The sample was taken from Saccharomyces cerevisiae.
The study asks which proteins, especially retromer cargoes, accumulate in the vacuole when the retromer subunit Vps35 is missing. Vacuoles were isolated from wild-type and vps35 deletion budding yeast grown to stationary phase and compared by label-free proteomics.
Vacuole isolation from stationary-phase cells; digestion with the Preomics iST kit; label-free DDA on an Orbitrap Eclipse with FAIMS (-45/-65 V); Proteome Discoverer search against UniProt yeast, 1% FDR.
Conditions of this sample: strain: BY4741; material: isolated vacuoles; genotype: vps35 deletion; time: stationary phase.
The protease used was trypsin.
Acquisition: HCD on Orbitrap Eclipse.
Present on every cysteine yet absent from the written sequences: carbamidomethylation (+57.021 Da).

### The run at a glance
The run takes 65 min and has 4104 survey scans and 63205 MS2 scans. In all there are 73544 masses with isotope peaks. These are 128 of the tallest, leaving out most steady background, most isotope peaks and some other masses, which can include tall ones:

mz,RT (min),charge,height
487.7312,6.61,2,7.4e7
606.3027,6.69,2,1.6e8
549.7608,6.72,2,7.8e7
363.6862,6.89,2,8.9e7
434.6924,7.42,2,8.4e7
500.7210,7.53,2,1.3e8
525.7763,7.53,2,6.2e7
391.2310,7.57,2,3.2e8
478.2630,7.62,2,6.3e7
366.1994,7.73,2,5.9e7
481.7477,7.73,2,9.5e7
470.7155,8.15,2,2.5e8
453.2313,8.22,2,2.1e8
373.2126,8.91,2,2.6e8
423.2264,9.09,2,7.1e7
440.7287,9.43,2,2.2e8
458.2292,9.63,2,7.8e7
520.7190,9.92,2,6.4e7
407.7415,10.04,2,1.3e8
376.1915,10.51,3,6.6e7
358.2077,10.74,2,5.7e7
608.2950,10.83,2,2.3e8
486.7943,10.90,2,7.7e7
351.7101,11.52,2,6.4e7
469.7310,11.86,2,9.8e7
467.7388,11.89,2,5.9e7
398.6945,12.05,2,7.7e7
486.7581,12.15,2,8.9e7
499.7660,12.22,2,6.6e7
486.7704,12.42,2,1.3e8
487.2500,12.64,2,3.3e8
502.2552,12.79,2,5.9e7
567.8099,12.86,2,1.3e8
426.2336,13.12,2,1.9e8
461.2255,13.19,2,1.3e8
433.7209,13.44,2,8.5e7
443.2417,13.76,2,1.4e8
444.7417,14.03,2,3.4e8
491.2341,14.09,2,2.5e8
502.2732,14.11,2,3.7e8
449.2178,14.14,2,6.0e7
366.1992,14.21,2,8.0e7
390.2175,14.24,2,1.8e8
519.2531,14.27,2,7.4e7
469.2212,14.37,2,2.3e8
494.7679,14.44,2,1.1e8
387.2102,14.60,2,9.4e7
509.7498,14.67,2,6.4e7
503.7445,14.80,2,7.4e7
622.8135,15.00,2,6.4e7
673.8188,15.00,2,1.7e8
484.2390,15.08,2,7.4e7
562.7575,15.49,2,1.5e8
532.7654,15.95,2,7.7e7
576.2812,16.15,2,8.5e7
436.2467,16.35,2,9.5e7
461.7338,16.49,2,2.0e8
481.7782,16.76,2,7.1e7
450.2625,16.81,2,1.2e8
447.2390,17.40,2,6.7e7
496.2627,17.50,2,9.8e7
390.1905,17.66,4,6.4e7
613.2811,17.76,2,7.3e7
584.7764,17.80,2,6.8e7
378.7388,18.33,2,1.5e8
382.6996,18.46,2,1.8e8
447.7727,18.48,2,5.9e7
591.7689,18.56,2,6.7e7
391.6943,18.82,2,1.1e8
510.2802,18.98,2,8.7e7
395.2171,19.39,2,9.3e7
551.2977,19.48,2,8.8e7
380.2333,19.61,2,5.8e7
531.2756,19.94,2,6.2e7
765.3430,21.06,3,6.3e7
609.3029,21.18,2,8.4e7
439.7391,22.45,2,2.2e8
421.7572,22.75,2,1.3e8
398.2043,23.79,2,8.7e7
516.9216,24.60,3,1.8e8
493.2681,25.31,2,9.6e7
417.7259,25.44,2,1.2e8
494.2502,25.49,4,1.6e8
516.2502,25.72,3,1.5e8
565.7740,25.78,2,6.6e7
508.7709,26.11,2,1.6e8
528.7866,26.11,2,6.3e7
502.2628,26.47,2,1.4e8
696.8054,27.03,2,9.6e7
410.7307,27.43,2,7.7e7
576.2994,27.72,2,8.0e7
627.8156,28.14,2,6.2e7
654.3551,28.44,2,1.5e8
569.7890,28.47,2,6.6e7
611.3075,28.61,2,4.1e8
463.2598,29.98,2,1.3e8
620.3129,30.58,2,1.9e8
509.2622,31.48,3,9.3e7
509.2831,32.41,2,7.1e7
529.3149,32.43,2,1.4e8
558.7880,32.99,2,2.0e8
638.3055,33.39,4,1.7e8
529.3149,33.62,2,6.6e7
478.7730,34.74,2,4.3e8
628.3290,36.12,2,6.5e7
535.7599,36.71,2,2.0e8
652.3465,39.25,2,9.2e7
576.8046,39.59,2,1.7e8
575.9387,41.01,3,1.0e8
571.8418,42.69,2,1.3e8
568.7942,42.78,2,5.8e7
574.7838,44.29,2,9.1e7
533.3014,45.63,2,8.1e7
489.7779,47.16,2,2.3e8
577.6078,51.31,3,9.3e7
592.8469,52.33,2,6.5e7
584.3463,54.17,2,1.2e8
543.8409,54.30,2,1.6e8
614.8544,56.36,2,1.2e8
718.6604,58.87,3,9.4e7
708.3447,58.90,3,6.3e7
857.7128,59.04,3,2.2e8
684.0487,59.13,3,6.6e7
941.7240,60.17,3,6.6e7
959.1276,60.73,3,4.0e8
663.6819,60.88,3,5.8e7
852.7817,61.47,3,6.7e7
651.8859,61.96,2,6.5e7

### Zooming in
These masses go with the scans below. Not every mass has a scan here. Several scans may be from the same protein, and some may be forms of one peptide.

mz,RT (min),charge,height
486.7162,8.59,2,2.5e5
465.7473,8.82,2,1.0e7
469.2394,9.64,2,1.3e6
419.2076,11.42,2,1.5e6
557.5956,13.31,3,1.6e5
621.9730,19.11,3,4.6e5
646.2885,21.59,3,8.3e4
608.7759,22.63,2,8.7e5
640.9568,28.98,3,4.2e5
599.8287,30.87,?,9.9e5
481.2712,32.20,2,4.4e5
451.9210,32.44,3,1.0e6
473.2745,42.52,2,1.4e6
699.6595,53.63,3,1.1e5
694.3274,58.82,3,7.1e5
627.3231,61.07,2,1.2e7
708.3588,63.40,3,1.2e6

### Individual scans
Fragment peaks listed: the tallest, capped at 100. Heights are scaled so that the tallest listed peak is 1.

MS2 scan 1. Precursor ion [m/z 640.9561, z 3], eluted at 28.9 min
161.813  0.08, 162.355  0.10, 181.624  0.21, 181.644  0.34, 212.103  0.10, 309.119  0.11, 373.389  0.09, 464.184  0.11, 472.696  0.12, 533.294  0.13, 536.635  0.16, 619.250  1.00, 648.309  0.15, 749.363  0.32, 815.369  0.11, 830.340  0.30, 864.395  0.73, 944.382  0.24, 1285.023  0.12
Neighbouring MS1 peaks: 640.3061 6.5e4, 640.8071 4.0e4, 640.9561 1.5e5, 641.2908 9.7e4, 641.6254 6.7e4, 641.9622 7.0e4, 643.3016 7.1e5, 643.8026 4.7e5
Peptide candidates:
#1 RESMDPNNLDTDLDSAK	0.90
Source protein: ER-retained PMA1-suppressing protein 1 (EPS1, P40557)
Peak identities:
| m/z | ion |
|---|---|
| 533.294 | y(5) |
| 648.309 | y(6) |
| 749.363 | y(7) |
| 864.395 | y(8) |
| 619.250 | b(5) |
| 830.340 | b(7) |
| 944.382 | b(8) |
| 472.696 | b(8) 2+ |
| 464.184 | b(8)-NH3 2+ |
| 212.103 | internal-PN |

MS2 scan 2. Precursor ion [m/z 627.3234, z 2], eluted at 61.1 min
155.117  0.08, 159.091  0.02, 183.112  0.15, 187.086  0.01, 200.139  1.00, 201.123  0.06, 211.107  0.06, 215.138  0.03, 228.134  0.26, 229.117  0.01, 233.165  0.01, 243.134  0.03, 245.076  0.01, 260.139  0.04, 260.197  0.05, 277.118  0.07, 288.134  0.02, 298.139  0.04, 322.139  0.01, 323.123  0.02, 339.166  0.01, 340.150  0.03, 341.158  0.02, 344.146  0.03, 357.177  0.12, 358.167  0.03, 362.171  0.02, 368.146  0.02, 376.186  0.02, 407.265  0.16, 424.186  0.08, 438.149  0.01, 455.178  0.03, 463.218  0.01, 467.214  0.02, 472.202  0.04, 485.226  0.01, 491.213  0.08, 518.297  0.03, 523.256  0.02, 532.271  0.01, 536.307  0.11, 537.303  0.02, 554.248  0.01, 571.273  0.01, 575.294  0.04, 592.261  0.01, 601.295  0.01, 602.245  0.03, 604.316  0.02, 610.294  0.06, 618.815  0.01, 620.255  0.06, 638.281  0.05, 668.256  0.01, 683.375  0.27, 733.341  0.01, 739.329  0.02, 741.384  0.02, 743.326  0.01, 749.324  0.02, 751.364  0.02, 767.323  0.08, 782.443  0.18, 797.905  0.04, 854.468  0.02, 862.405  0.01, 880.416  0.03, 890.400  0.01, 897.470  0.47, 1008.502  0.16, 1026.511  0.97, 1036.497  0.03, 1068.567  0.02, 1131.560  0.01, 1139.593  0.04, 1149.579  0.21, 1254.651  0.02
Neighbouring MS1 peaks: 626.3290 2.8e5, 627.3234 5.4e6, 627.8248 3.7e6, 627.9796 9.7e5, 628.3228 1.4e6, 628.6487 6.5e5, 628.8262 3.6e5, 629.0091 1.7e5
Peptide candidates:
#1 NLEDVFEFIK	0.99
Source protein: Protein disulfide-isomerase EUG1 (EUG1, P32474)
Peak identities:
| m/z | ion |
|---|---|
| 260.197 | y(2) |
| 407.265 | y(3) |
| 536.307 | y(4) |
| 683.375 | y(5) |
| 782.443 | y(6) |
| 897.470 | y(7) |
| 1026.511 | y(8) |
| 1139.593 | y(9) |
| 228.134 | b(2) |
| 357.177 | b(3) |
| 472.202 | b(4) |
| 571.273 | b(5) |
| 518.297 | y(4)-H2O |
| 1008.502 | y(8)-H2O |
| 211.107 | b(2)-NH3 |
| 339.166 | b(3)-H2O |
| 340.150 | b(3)-NH3 |
| 455.178 | b(4)-NH3 |
| 554.248 | b(5)-NH3 |
| 200.139 | a(2) |
| 618.815 | precursor-NH3 2+ |
| 215.138 | internal-LE-CO |
| 243.134 | internal-LE |
| 245.076 | internal-ED |
| 277.118 | internal-FE |
| 344.146 | internal-EDV |
| 362.171 | internal-DVF |
| 376.186 | internal-VFE |
| 424.186 | internal-FEF |
| 491.213 | internal-EDVF |
| 523.256 | internal-VFEF |
Likely also present: TWPGWWDVLHSELGAK, charge 3, m/z 627.98; its peaks: b(2) 288.134, y(7) 741.384, y(8) 854.468, y(10) 1068.567, y(11) 1254.651

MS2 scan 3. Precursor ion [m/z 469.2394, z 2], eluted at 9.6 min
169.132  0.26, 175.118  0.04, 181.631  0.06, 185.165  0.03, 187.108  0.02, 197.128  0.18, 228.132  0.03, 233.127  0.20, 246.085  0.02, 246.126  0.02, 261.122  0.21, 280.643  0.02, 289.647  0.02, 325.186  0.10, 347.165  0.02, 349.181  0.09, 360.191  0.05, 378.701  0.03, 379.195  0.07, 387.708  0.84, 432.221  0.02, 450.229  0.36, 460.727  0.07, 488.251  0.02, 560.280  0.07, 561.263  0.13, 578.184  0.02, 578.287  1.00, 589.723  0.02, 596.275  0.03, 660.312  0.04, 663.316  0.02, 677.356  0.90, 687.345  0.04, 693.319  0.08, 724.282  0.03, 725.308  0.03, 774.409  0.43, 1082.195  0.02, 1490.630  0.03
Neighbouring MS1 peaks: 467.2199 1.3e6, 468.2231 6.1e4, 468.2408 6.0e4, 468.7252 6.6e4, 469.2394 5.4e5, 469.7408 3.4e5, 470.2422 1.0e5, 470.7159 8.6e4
Peptide candidates:
#1 YPVQTSSR	0.99
Source protein: FAD-linked sulfhydryl oxidase ERV2 (ERV2, Q12284)
Peak identities:
| m/z | ion |
|---|---|
| 175.118 | y(1) |
| 349.181 | y(3) |
| 450.229 | y(4) |
| 578.287 | y(5) |
| 289.647 | y(5) 2+ |
| 677.356 | y(6) |
| 774.409 | y(7) |
| 387.708 | y(7) 2+ |
| 261.122 | b(2) |
| 360.191 | b(3) |
| 488.251 | b(4) |
| 432.221 | y(4)-H2O |
| 560.280 | y(5)-H2O |
| 561.263 | y(5)-NH3 |
| 280.643 | y(5)-H2O 2+ |
| 378.701 | y(7)-H2O 2+ |
| 379.195 | y(7)-NH3 2+ |
| 233.127 | a(2) |
| 460.727 | precursor-NH3 2+ |
| 169.132 | internal-PV-CO |
| 197.128 | internal-PV |
| 228.132 | internal-VQ |
| 325.186 | internal-PVQ |

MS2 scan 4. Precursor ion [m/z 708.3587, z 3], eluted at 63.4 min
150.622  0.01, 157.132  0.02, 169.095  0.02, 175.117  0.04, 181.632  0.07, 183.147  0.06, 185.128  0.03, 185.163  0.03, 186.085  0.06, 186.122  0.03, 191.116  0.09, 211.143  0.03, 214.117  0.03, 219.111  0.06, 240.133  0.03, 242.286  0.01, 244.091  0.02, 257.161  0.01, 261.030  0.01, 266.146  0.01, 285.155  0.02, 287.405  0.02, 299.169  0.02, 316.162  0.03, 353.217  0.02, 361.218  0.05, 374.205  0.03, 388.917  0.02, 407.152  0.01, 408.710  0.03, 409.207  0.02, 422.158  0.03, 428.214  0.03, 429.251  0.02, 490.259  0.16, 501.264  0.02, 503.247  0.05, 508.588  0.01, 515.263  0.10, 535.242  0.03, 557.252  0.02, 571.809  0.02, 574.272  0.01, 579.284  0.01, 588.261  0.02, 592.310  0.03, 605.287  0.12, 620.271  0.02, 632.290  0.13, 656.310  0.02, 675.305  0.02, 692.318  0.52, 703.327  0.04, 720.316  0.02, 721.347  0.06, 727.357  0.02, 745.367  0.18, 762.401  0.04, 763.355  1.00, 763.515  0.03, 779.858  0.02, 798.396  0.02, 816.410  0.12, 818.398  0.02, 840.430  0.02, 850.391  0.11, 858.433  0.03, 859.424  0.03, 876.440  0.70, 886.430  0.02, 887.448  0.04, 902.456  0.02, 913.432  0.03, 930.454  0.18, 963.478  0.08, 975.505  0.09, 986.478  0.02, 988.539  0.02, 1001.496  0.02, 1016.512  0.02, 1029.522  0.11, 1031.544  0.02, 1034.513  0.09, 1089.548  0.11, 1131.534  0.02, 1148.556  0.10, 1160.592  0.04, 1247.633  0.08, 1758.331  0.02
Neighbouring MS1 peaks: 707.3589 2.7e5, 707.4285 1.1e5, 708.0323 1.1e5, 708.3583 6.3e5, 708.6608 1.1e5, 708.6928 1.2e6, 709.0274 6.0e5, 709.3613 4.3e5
Peptide candidates:
#1 FAPIYEEIANVLASDESVR	0.99
Source protein: Protein disulfide-isomerase EUG1 (EUG1, P32474)
Peak identities:
| m/z | ion |
|---|---|
| 175.117 | y(1) |
| 361.218 | y(3) |
| 490.259 | y(4) |
| 605.287 | y(5) |
| 692.318 | y(6) |
| 763.355 | y(7) |
| 876.440 | y(8) |
| 975.505 | y(9) |
| 1089.548 | y(10) |
| 1160.592 | y(11) |
| 219.111 | b(2) |
| 316.162 | b(3) |
| 429.251 | b(4) |
| 592.310 | b(5) |
| 721.347 | b(6) |
| 850.391 | b(7) |
| 963.478 | b(8) |
| 1034.513 | b(9) |
| 1148.556 | b(10) |
| 1247.633 | b(11) |
| 257.161 | y(2)-NH3 |
| 588.261 | y(5)-NH3 |
| 858.433 | y(8)-H2O |
| 1016.512 | b(9)-H2O |
| 1131.534 | b(10)-NH3 |
| 191.116 | a(2) |
| 157.132 | internal-IA-CO |
| 169.095 | internal-AP |
| 183.147 | internal-PI-CO |
| 185.128 | internal-IA |
| 186.085 | internal-AN |
| 186.122 | internal-NV-CO |
| 211.143 | internal-PI |
| 214.117 | internal-NV |
| 285.155 | internal-ANV |
| 299.169 | internal-IAN |
| 374.205 | internal-PIY |
| 428.214 | internal-EIAN |
| 503.247 | internal-PIYE |
| 632.290 | internal-PIYEE |

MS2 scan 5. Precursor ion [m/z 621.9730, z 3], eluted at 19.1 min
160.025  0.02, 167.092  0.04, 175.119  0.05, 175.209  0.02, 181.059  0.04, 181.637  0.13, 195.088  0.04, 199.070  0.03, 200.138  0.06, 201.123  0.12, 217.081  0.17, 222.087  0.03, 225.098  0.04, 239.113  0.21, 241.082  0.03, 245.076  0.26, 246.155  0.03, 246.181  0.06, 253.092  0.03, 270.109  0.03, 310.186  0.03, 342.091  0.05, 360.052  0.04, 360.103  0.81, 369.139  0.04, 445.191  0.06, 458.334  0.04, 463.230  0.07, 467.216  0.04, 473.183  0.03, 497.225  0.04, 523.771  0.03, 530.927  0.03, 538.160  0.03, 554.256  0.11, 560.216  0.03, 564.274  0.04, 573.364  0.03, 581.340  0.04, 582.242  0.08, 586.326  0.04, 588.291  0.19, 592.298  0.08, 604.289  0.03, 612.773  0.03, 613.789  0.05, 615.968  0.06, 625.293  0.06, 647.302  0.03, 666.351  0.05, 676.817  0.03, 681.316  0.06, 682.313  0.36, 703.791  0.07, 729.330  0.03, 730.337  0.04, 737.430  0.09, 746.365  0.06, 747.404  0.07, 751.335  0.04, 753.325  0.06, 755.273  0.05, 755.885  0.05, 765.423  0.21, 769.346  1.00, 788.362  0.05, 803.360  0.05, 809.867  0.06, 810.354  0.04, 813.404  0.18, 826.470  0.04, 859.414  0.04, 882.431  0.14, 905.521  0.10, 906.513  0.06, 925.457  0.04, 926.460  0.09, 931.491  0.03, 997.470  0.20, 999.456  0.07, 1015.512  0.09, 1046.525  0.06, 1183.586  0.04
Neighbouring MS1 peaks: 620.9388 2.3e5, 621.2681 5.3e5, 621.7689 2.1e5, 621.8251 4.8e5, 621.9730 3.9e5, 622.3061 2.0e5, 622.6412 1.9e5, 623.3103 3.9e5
Peptide candidates:
#1 THDDIVHDDDKDVLVK	0.99
Source protein: Protein disulfide-isomerase EUG1 (EUG1, P32474)
Peak identities:
| m/z | ion |
|---|---|
| 246.181 | y(2) |
| 458.334 | y(4) |
| 573.364 | y(5) |
| 1046.525 | y(9) |
| 523.771 | y(9) 2+ |
| 1183.586 | y(10) |
| 592.298 | y(10) 2+ |
| 755.885 | y(13) 2+ |
| 813.404 | y(14) 2+ |
| 588.291 | y(15) 3+ |
| 239.113 | b(2) |
| 582.242 | b(5) |
| 681.316 | b(6) |
| 703.791 | b(12) 2+ |
| 753.325 | b(13) 2+ |
| 809.867 | b(14) 2+ |
| 859.414 | b(15) 2+ |
| 615.968 | precursor-H2O 3+ |
Likely also present: DEDISGASYER, charge 2, m/z 621.27; its peaks: y(1) 175.119, b(2) 245.076, b(3) 360.103, b(4) 473.183, y(4) 554.256, b(5) 560.216, y(5) 625.293, y(6) 682.313, y(7) 769.346, y(8) 882.431

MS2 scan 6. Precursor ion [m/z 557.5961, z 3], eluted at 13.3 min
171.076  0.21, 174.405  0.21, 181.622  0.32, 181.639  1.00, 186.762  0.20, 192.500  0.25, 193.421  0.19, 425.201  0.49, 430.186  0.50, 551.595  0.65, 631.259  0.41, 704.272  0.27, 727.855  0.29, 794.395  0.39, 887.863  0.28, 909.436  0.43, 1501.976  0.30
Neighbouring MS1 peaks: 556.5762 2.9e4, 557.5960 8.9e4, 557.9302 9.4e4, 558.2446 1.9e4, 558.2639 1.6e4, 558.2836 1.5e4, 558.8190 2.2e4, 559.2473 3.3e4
Peptide candidates:
#1 ESGTHHIDGQAIYDK	0.90
Source protein: Protein disulfide-isomerase EUG1 (EUG1, P32474)
Peak identities:
| m/z | ion |
|---|---|
| 425.201 | y(3) |
| 794.395 | y(7) |
| 909.436 | y(8) |
| 727.855 | y(13) 2+ |
| 631.259 | b(6)-H2O |
| 430.186 | b(8)-H2O 2+ |
| 551.595 | precursor-H2O 3+ |

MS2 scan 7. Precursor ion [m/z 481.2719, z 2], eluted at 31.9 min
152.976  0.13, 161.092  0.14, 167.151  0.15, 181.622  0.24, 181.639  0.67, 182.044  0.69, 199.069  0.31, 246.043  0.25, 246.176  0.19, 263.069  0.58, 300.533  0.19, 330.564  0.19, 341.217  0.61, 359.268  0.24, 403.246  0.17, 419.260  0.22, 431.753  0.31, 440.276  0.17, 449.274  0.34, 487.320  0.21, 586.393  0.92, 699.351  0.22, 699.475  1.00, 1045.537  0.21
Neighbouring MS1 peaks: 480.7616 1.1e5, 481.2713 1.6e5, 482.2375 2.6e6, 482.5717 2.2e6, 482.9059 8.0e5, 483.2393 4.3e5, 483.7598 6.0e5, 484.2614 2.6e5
Peptide candidates:
#1 DM(ox)IVQLVK	0.99
Source protein: Protein disulfide-isomerase EUG1 (EUG1, P32474)
Peak identities:
| m/z | ion |
|---|---|
| 246.176 | y(2) |
| 359.268 | y(3) |
| 487.320 | y(4) |
| 586.393 | y(5) |
| 699.475 | y(6) |
| 263.069 | b(2) |
| 199.069 | b(2)-CH4SO |
| 699.351 | b(6)-NH3 |
| 449.274 | precursor-CH4SO 2+ |
| 341.217 | internal-IVQ |

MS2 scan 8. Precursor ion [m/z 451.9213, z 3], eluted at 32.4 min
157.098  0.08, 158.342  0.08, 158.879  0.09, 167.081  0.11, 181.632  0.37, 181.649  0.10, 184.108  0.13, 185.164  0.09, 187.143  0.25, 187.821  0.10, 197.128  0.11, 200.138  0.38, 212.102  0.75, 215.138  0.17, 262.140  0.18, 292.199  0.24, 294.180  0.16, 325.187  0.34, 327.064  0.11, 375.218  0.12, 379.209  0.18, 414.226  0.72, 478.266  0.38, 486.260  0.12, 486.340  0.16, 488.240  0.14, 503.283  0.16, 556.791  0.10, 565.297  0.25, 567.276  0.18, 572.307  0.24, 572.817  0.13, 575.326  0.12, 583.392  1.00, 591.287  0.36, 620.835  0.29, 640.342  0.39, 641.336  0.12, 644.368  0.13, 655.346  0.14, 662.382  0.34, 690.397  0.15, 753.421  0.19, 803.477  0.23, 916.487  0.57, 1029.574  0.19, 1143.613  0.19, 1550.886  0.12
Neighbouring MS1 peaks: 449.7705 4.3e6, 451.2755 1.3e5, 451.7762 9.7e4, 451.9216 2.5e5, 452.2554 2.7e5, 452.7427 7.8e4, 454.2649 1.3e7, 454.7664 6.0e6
Peptide candidates:
#1 IPNIYLHQIDK	0.99
Source protein: ER-retained PMA1-suppressing protein 1 (EPS1, P40557)
Peak identities:
| m/z | ion |
|---|---|
| 262.140 | y(2) |
| 375.218 | y(3) |
| 503.283 | y(4) |
| 640.342 | y(5) |
| 753.421 | y(6) |
| 916.487 | y(7) |
| 1029.574 | y(8) |
| 1143.613 | y(9) |
| 572.307 | y(9) 2+ |
| 620.835 | y(10) 2+ |
| 414.226 | y(10) 3+ |
| 325.187 | b(3) |
| 486.260 | y(4)-NH3 |
| 379.209 | internal-LHQ |

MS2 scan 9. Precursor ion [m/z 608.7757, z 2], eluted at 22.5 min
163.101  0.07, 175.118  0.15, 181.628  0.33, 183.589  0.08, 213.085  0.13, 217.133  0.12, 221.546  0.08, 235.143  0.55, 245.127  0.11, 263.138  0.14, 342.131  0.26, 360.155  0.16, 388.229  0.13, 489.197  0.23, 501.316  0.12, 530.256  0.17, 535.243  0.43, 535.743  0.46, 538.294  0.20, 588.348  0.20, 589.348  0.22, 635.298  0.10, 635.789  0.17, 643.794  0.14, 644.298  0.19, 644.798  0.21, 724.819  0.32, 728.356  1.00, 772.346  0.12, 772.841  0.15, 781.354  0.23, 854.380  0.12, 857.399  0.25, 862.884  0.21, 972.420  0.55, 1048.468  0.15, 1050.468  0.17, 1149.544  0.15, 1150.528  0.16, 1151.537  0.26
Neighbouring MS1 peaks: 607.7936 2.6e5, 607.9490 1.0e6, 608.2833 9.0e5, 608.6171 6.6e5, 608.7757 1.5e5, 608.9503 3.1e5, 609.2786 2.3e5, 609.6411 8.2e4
Peptide candidates:
#1 FPDEPTPEER	0.99
Source protein: FAD-linked sulfhydryl oxidase ERV2 (ERV2, Q12284)
Peak identities:
| m/z | ion |
|---|---|
| 175.118 | y(1) |
| 530.256 | y(4) |
| 728.356 | y(6) |
| 857.399 | y(7) |
| 972.420 | y(8) |
| 535.243 | y(9) 2+ |
| 245.127 | b(2) |
| 360.155 | b(3) |
| 489.197 | b(4) |
| 217.133 | a(2) |
| 342.131 | internal-PDE |
| 535.743 | y(9) 2+ iso1 |

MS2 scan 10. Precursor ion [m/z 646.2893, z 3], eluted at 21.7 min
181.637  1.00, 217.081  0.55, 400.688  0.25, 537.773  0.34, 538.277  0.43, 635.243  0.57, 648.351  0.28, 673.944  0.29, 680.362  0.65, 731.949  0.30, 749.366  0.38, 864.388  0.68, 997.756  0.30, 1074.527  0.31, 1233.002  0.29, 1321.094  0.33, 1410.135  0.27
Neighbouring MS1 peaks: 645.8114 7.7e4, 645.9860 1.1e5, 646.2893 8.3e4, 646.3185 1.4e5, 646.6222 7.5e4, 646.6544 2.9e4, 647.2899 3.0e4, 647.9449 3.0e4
Against scan 1, the neutral mass is about 16.00 Da heavier. The peaks in common include scan 1's y(7) and y(8). Moved by the same mass: scan 1's b(5) to 635.243.
Peptide candidates:
#1 RESM(ox)DPNNLDTDLDSAK	0.60
Source protein: ER-retained PMA1-suppressing protein 1 (EPS1, P40557), if the peptide is right
Peak identities:
| m/z | ion |
|---|---|
| 749.366 | y(7) |
| 864.388 | y(8) |
| 635.243 | b(5) |

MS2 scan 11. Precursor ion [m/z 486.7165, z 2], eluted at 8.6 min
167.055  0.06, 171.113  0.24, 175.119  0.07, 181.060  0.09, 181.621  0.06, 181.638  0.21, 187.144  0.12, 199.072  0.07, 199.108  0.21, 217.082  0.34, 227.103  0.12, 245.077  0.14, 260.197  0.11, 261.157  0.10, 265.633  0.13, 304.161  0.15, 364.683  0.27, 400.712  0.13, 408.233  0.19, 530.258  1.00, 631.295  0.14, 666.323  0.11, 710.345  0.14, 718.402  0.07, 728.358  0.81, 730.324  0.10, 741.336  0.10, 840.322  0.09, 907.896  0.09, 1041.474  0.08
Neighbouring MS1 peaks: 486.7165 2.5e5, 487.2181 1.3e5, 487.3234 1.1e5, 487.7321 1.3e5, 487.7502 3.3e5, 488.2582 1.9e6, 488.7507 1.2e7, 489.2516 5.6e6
Against scan 9, the neutral mass is about 244.12 Da lighter. Recurring here: scan 9's y(1), y(4) and y(6). Moved by the same mass: that scan's b(4) to 245.077 (b(2) here).
Peptide candidates:
#1 DEPTPEER	0.99
Source protein: FAD-linked sulfhydryl oxidase ERV2 (ERV2, Q12284)
Peak identities:
| m/z | ion |
|---|---|
| 175.119 | y(1) |
| 304.161 | y(2) |
| 530.258 | y(4) |
| 265.633 | y(4) 2+ |
| 728.358 | y(6) |
| 364.683 | y(6) 2+ |
| 245.077 | b(2) |
| 710.345 | y(6)-H2O |
| 217.082 | a(2) |
| 171.113 | internal-PT-CO |
| 199.108 | internal-PT |
| 227.103 | internal-EP |

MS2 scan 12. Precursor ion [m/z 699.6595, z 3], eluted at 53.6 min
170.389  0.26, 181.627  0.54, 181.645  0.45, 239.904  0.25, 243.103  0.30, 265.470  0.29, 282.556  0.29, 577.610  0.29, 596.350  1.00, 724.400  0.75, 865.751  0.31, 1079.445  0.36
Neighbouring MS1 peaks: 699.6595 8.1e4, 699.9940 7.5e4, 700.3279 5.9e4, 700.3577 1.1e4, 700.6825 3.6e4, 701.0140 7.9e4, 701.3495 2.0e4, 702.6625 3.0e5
Peptide candidates:
#1 MTGNHLYDFFM(ox)GAPLNPR	0.50
#2 M(ox)TGNHLYDFFMGAPLNPR	0.10
Positional isomers that this scan does not fully resolve.
Source protein: Delta(24(24(1)))-sterol reductase ERG4 (ERG4, P25340), if the peptide is right
Peak identities (best match):
| m/z | ion |
|---|---|
| 596.350 | y(5) |
| 724.400 | y(7) |
| 1079.445 | b(9) |

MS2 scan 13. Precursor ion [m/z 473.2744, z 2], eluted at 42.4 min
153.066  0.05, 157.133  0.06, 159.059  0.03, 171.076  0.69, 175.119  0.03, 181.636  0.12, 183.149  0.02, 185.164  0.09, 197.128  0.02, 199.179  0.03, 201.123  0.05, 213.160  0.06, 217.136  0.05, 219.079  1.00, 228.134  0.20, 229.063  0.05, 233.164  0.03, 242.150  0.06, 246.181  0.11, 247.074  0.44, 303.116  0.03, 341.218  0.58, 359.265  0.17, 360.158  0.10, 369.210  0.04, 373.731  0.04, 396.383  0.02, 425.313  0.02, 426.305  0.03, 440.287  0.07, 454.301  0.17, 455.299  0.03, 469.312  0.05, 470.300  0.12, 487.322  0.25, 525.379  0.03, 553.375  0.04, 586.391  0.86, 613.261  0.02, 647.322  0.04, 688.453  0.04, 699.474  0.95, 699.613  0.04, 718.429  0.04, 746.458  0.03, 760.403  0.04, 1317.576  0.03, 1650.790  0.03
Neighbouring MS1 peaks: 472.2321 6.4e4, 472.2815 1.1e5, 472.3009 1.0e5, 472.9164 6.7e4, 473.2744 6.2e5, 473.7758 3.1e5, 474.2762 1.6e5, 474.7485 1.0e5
Compared with scan 7, the neutral mass is about 16.00 Da lighter. The peaks in common include scan 7's y(2), y(3), y(4), y(5) and y(6). Moved by the same mass: scan 7's b(2) to 247.074.
Peptide candidates:
#1 DMIVQLVK	0.99
Source protein: Protein disulfide-isomerase EUG1 (EUG1, P32474)
Peak identities:
| m/z | ion |
|---|---|
| 246.181 | y(2) |
| 359.265 | y(3) |
| 487.322 | y(4) |
| 586.391 | y(5) |
| 699.474 | y(6) |
| 247.074 | b(2) |
| 360.158 | b(3) |
| 469.312 | y(4)-H2O |
| 470.300 | y(4)-NH3 |
| 229.063 | b(2)-H2O |
| 219.079 | a(2) |
| 185.164 | internal-IV-CO |
| 213.160 | internal-IV |
| 228.134 | internal-VQ |
| 242.150 | internal-QL |
| 341.218 | internal-IVQ |
| 440.287 | internal-VQLV |
| 454.301 | internal-IVQL |

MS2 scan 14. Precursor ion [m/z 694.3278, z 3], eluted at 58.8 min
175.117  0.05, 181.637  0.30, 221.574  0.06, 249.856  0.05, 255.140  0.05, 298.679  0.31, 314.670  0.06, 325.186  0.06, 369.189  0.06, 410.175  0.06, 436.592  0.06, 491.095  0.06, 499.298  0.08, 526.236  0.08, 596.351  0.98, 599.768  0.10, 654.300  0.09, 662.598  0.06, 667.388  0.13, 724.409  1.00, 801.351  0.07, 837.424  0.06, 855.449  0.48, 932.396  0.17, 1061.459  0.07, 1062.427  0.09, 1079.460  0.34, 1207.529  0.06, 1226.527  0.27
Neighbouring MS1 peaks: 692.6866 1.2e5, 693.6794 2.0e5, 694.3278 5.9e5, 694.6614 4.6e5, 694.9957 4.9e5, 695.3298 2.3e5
Peptide candidates:
#1 MTGNHLYDFFMGAPLNPR	0.99
Source protein: Delta(24(24(1)))-sterol reductase ERG4 (ERG4, P25340)
Peak identities:
| m/z | ion |
|---|---|
| 175.117 | y(1) |
| 499.298 | y(4) |
| 596.351 | y(5) |
| 298.679 | y(5) 2+ |
| 667.388 | y(6) |
| 724.409 | y(7) |
| 855.449 | y(8) |
| 654.300 | b(6) |
| 932.396 | b(8) |
| 1079.460 | b(9) |
| 1226.527 | b(10) |
| 369.189 | y(3)-NH3 |
| 1061.459 | b(9)-H2O |
| 1062.427 | b(9)-NH3 |
| 325.186 | internal-PLN |
| 410.175 | internal-TGNH |

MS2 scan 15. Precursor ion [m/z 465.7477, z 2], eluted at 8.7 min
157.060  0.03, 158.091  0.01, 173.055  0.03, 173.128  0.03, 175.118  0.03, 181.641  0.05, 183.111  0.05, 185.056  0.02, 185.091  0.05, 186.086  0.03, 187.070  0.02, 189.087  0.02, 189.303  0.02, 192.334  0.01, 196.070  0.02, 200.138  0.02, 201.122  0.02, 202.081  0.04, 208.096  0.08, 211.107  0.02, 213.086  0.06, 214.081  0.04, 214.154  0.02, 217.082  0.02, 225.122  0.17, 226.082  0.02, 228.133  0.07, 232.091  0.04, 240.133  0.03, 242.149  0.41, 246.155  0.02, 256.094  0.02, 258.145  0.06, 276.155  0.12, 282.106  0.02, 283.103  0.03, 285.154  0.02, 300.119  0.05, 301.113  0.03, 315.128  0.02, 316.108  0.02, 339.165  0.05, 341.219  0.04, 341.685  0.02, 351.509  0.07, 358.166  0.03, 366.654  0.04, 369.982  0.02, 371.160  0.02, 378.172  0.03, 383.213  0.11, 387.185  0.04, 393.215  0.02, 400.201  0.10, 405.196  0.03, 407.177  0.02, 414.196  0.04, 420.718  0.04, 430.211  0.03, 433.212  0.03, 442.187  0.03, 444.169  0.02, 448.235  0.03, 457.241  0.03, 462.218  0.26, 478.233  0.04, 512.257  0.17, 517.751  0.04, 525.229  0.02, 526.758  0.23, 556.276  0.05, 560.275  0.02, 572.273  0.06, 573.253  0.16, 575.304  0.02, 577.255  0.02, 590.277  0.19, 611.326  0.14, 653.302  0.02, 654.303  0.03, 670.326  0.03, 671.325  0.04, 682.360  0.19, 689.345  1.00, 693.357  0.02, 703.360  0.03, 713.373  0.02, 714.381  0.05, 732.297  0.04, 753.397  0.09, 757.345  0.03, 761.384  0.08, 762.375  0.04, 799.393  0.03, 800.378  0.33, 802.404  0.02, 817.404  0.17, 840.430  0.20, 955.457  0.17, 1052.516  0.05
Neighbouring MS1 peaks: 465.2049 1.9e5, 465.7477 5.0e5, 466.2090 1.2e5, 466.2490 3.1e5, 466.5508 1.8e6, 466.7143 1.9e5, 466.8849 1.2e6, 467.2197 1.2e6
Peptide candidates:
#1 LQVQGEEK	0.99
Source protein: Delta(24(24(1)))-sterol reductase ERG4 (ERG4, P25340)
Peak identities:
| m/z | ion |
|---|---|
| 276.155 | y(2) |
| 405.196 | y(3) |
| 462.218 | y(4) |
| 590.277 | y(5) |
| 689.345 | y(6) |
| 817.404 | y(7) |
| 242.149 | b(2) |
| 341.219 | b(3) |
| 258.145 | y(2)-H2O |
| 387.185 | y(3)-H2O |
| 573.253 | y(5)-NH3 |
| 799.393 | y(7)-H2O |
| 800.378 | y(7)-NH3 |
| 400.201 | y(7)-H2O 2+ |
| 225.122 | b(2)-NH3 |
| 214.154 | a(2) |
| 158.091 | internal-QG-CO |
| 186.086 | internal-QG |
| 187.070 | internal-GE |
| 200.138 | internal-QV-CO |
| 228.133 | internal-QV |
| 285.154 | internal-VQG |
| 315.128 | internal-QGE |
| 414.196 | internal-VQGE |
| 444.169 | internal-QGEE |
Likely also present: SGSNPDSAAVEHAR, charge 3, m/z 466.55; its peaks: y(1) 175.118, b(3) 232.091, y(2) 246.155, y(3) 383.213, y(4) 512.257, y(5) 611.326, y(6) 682.360, y(7) 753.397, y(8) 840.430, y(9) 955.457, y(10) 1052.516

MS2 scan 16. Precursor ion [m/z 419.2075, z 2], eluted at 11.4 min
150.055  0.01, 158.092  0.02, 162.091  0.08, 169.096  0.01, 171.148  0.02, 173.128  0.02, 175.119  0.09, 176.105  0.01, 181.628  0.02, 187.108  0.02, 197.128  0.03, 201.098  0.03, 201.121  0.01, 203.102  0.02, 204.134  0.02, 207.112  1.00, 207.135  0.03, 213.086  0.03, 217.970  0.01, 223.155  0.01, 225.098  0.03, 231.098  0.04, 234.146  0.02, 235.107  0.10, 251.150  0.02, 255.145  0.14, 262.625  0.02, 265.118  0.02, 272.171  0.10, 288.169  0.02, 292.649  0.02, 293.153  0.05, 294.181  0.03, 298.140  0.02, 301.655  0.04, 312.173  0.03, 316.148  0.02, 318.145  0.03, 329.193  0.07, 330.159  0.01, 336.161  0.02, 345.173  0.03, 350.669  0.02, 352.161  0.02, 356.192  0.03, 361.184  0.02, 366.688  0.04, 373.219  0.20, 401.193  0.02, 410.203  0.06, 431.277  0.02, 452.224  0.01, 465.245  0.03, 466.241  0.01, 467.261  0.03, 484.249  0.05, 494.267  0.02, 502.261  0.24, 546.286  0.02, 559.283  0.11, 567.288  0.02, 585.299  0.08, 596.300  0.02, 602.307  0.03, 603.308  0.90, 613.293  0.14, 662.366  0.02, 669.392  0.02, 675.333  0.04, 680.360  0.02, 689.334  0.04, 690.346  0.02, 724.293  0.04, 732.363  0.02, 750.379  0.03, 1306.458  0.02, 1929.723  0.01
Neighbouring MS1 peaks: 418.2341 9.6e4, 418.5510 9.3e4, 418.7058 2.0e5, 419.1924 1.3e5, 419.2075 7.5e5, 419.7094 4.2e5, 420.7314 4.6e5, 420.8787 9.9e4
Peptide candidates:
#1 SFTETPR	0.99
Source protein: ER-retained PMA1-suppressing protein 1 (EPS1, P40557)
Peak identities:
| m/z | ion |
|---|---|
| 175.119 | y(1) |
| 272.171 | y(2) |
| 373.219 | y(3) |
| 502.261 | y(4) |
| 603.308 | y(5) |
| 750.379 | y(6) |
| 235.107 | b(2) |
| 158.092 | y(1)-NH3 |
| 255.145 | y(2)-NH3 |
| 356.192 | y(3)-NH3 |
| 484.249 | y(4)-H2O |
| 585.299 | y(5)-H2O |
| 293.153 | y(5)-H2O 2+ |
| 732.363 | y(6)-H2O |
| 366.688 | y(6)-H2O 2+ |
| 318.145 | b(3)-H2O |
| 207.112 | a(2) |
| 410.203 | precursor-H2O 2+ |
| 203.102 | internal-TE-CO |
| 213.086 | internal-TE-H2O |
| 231.098 | internal-TE |

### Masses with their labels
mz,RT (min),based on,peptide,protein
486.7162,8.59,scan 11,DEPTPEER,ERV2
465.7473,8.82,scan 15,LQVQGEEK,ERG4
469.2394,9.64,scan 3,YPVQTSSR,ERV2
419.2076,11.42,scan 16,SFTETPR,EPS1
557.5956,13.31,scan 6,ESGTHHIDGQAIYDK,EUG1
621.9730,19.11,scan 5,THDDIVHDDDKDVLVK,EUG1
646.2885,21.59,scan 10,RESM(ox)DPNNLDTDLDSAK (uncertain),"EPS1, if the peptide is right"
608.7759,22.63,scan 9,FPDEPTPEER,ERV2
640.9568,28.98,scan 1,RESMDPNNLDTDLDSAK,EPS1
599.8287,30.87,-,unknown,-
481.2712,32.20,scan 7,DM(ox)IVQLVK,EUG1
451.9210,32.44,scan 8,IPNIYLHQIDK,EPS1
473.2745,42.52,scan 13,DMIVQLVK,EUG1
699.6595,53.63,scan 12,MTGNHLYDFFM(ox)GAPLNPR (only a guess),"ERG4, if the peptide is right"
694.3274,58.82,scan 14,MTGNHLYDFFMGAPLNPR,ERG4
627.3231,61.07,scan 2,NLEDVFEFIK,EUG1
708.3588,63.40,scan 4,FAPIYEEIANVLASDESVR,EUG1

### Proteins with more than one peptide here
- Scans 1, 8 and 16: 3 peptides of ER-retained PMA1-suppressing protein 1 (EPS1, P40557). These scans cover residues 122-128, 139-155 and 356-366 of its 701 residues. Scan 10 may belong here too.
- Scans 2, 4, 5, 6, 7 and 13: 5 peptides of Protein disulfide-isomerase EUG1 (EUG1, P32474). These scans cover residues 346-353, 384-399, 411-429 and 474-498 of its 517 residues.
- Scans 3, 9 and 11: 3 peptides of FAD-linked sulfhydryl oxidase ERV2 (ERV2, Q12284). These scans cover residues 96-105 and 135-142 of its 196 residues.
- Scans 14 and 15: 2 peptides of Delta(24(24(1)))-sterol reductase ERG4 (ERG4, P25340). These scans cover residues 9-16 and 204-221 of its 473 residues. Scan 12 may belong here too.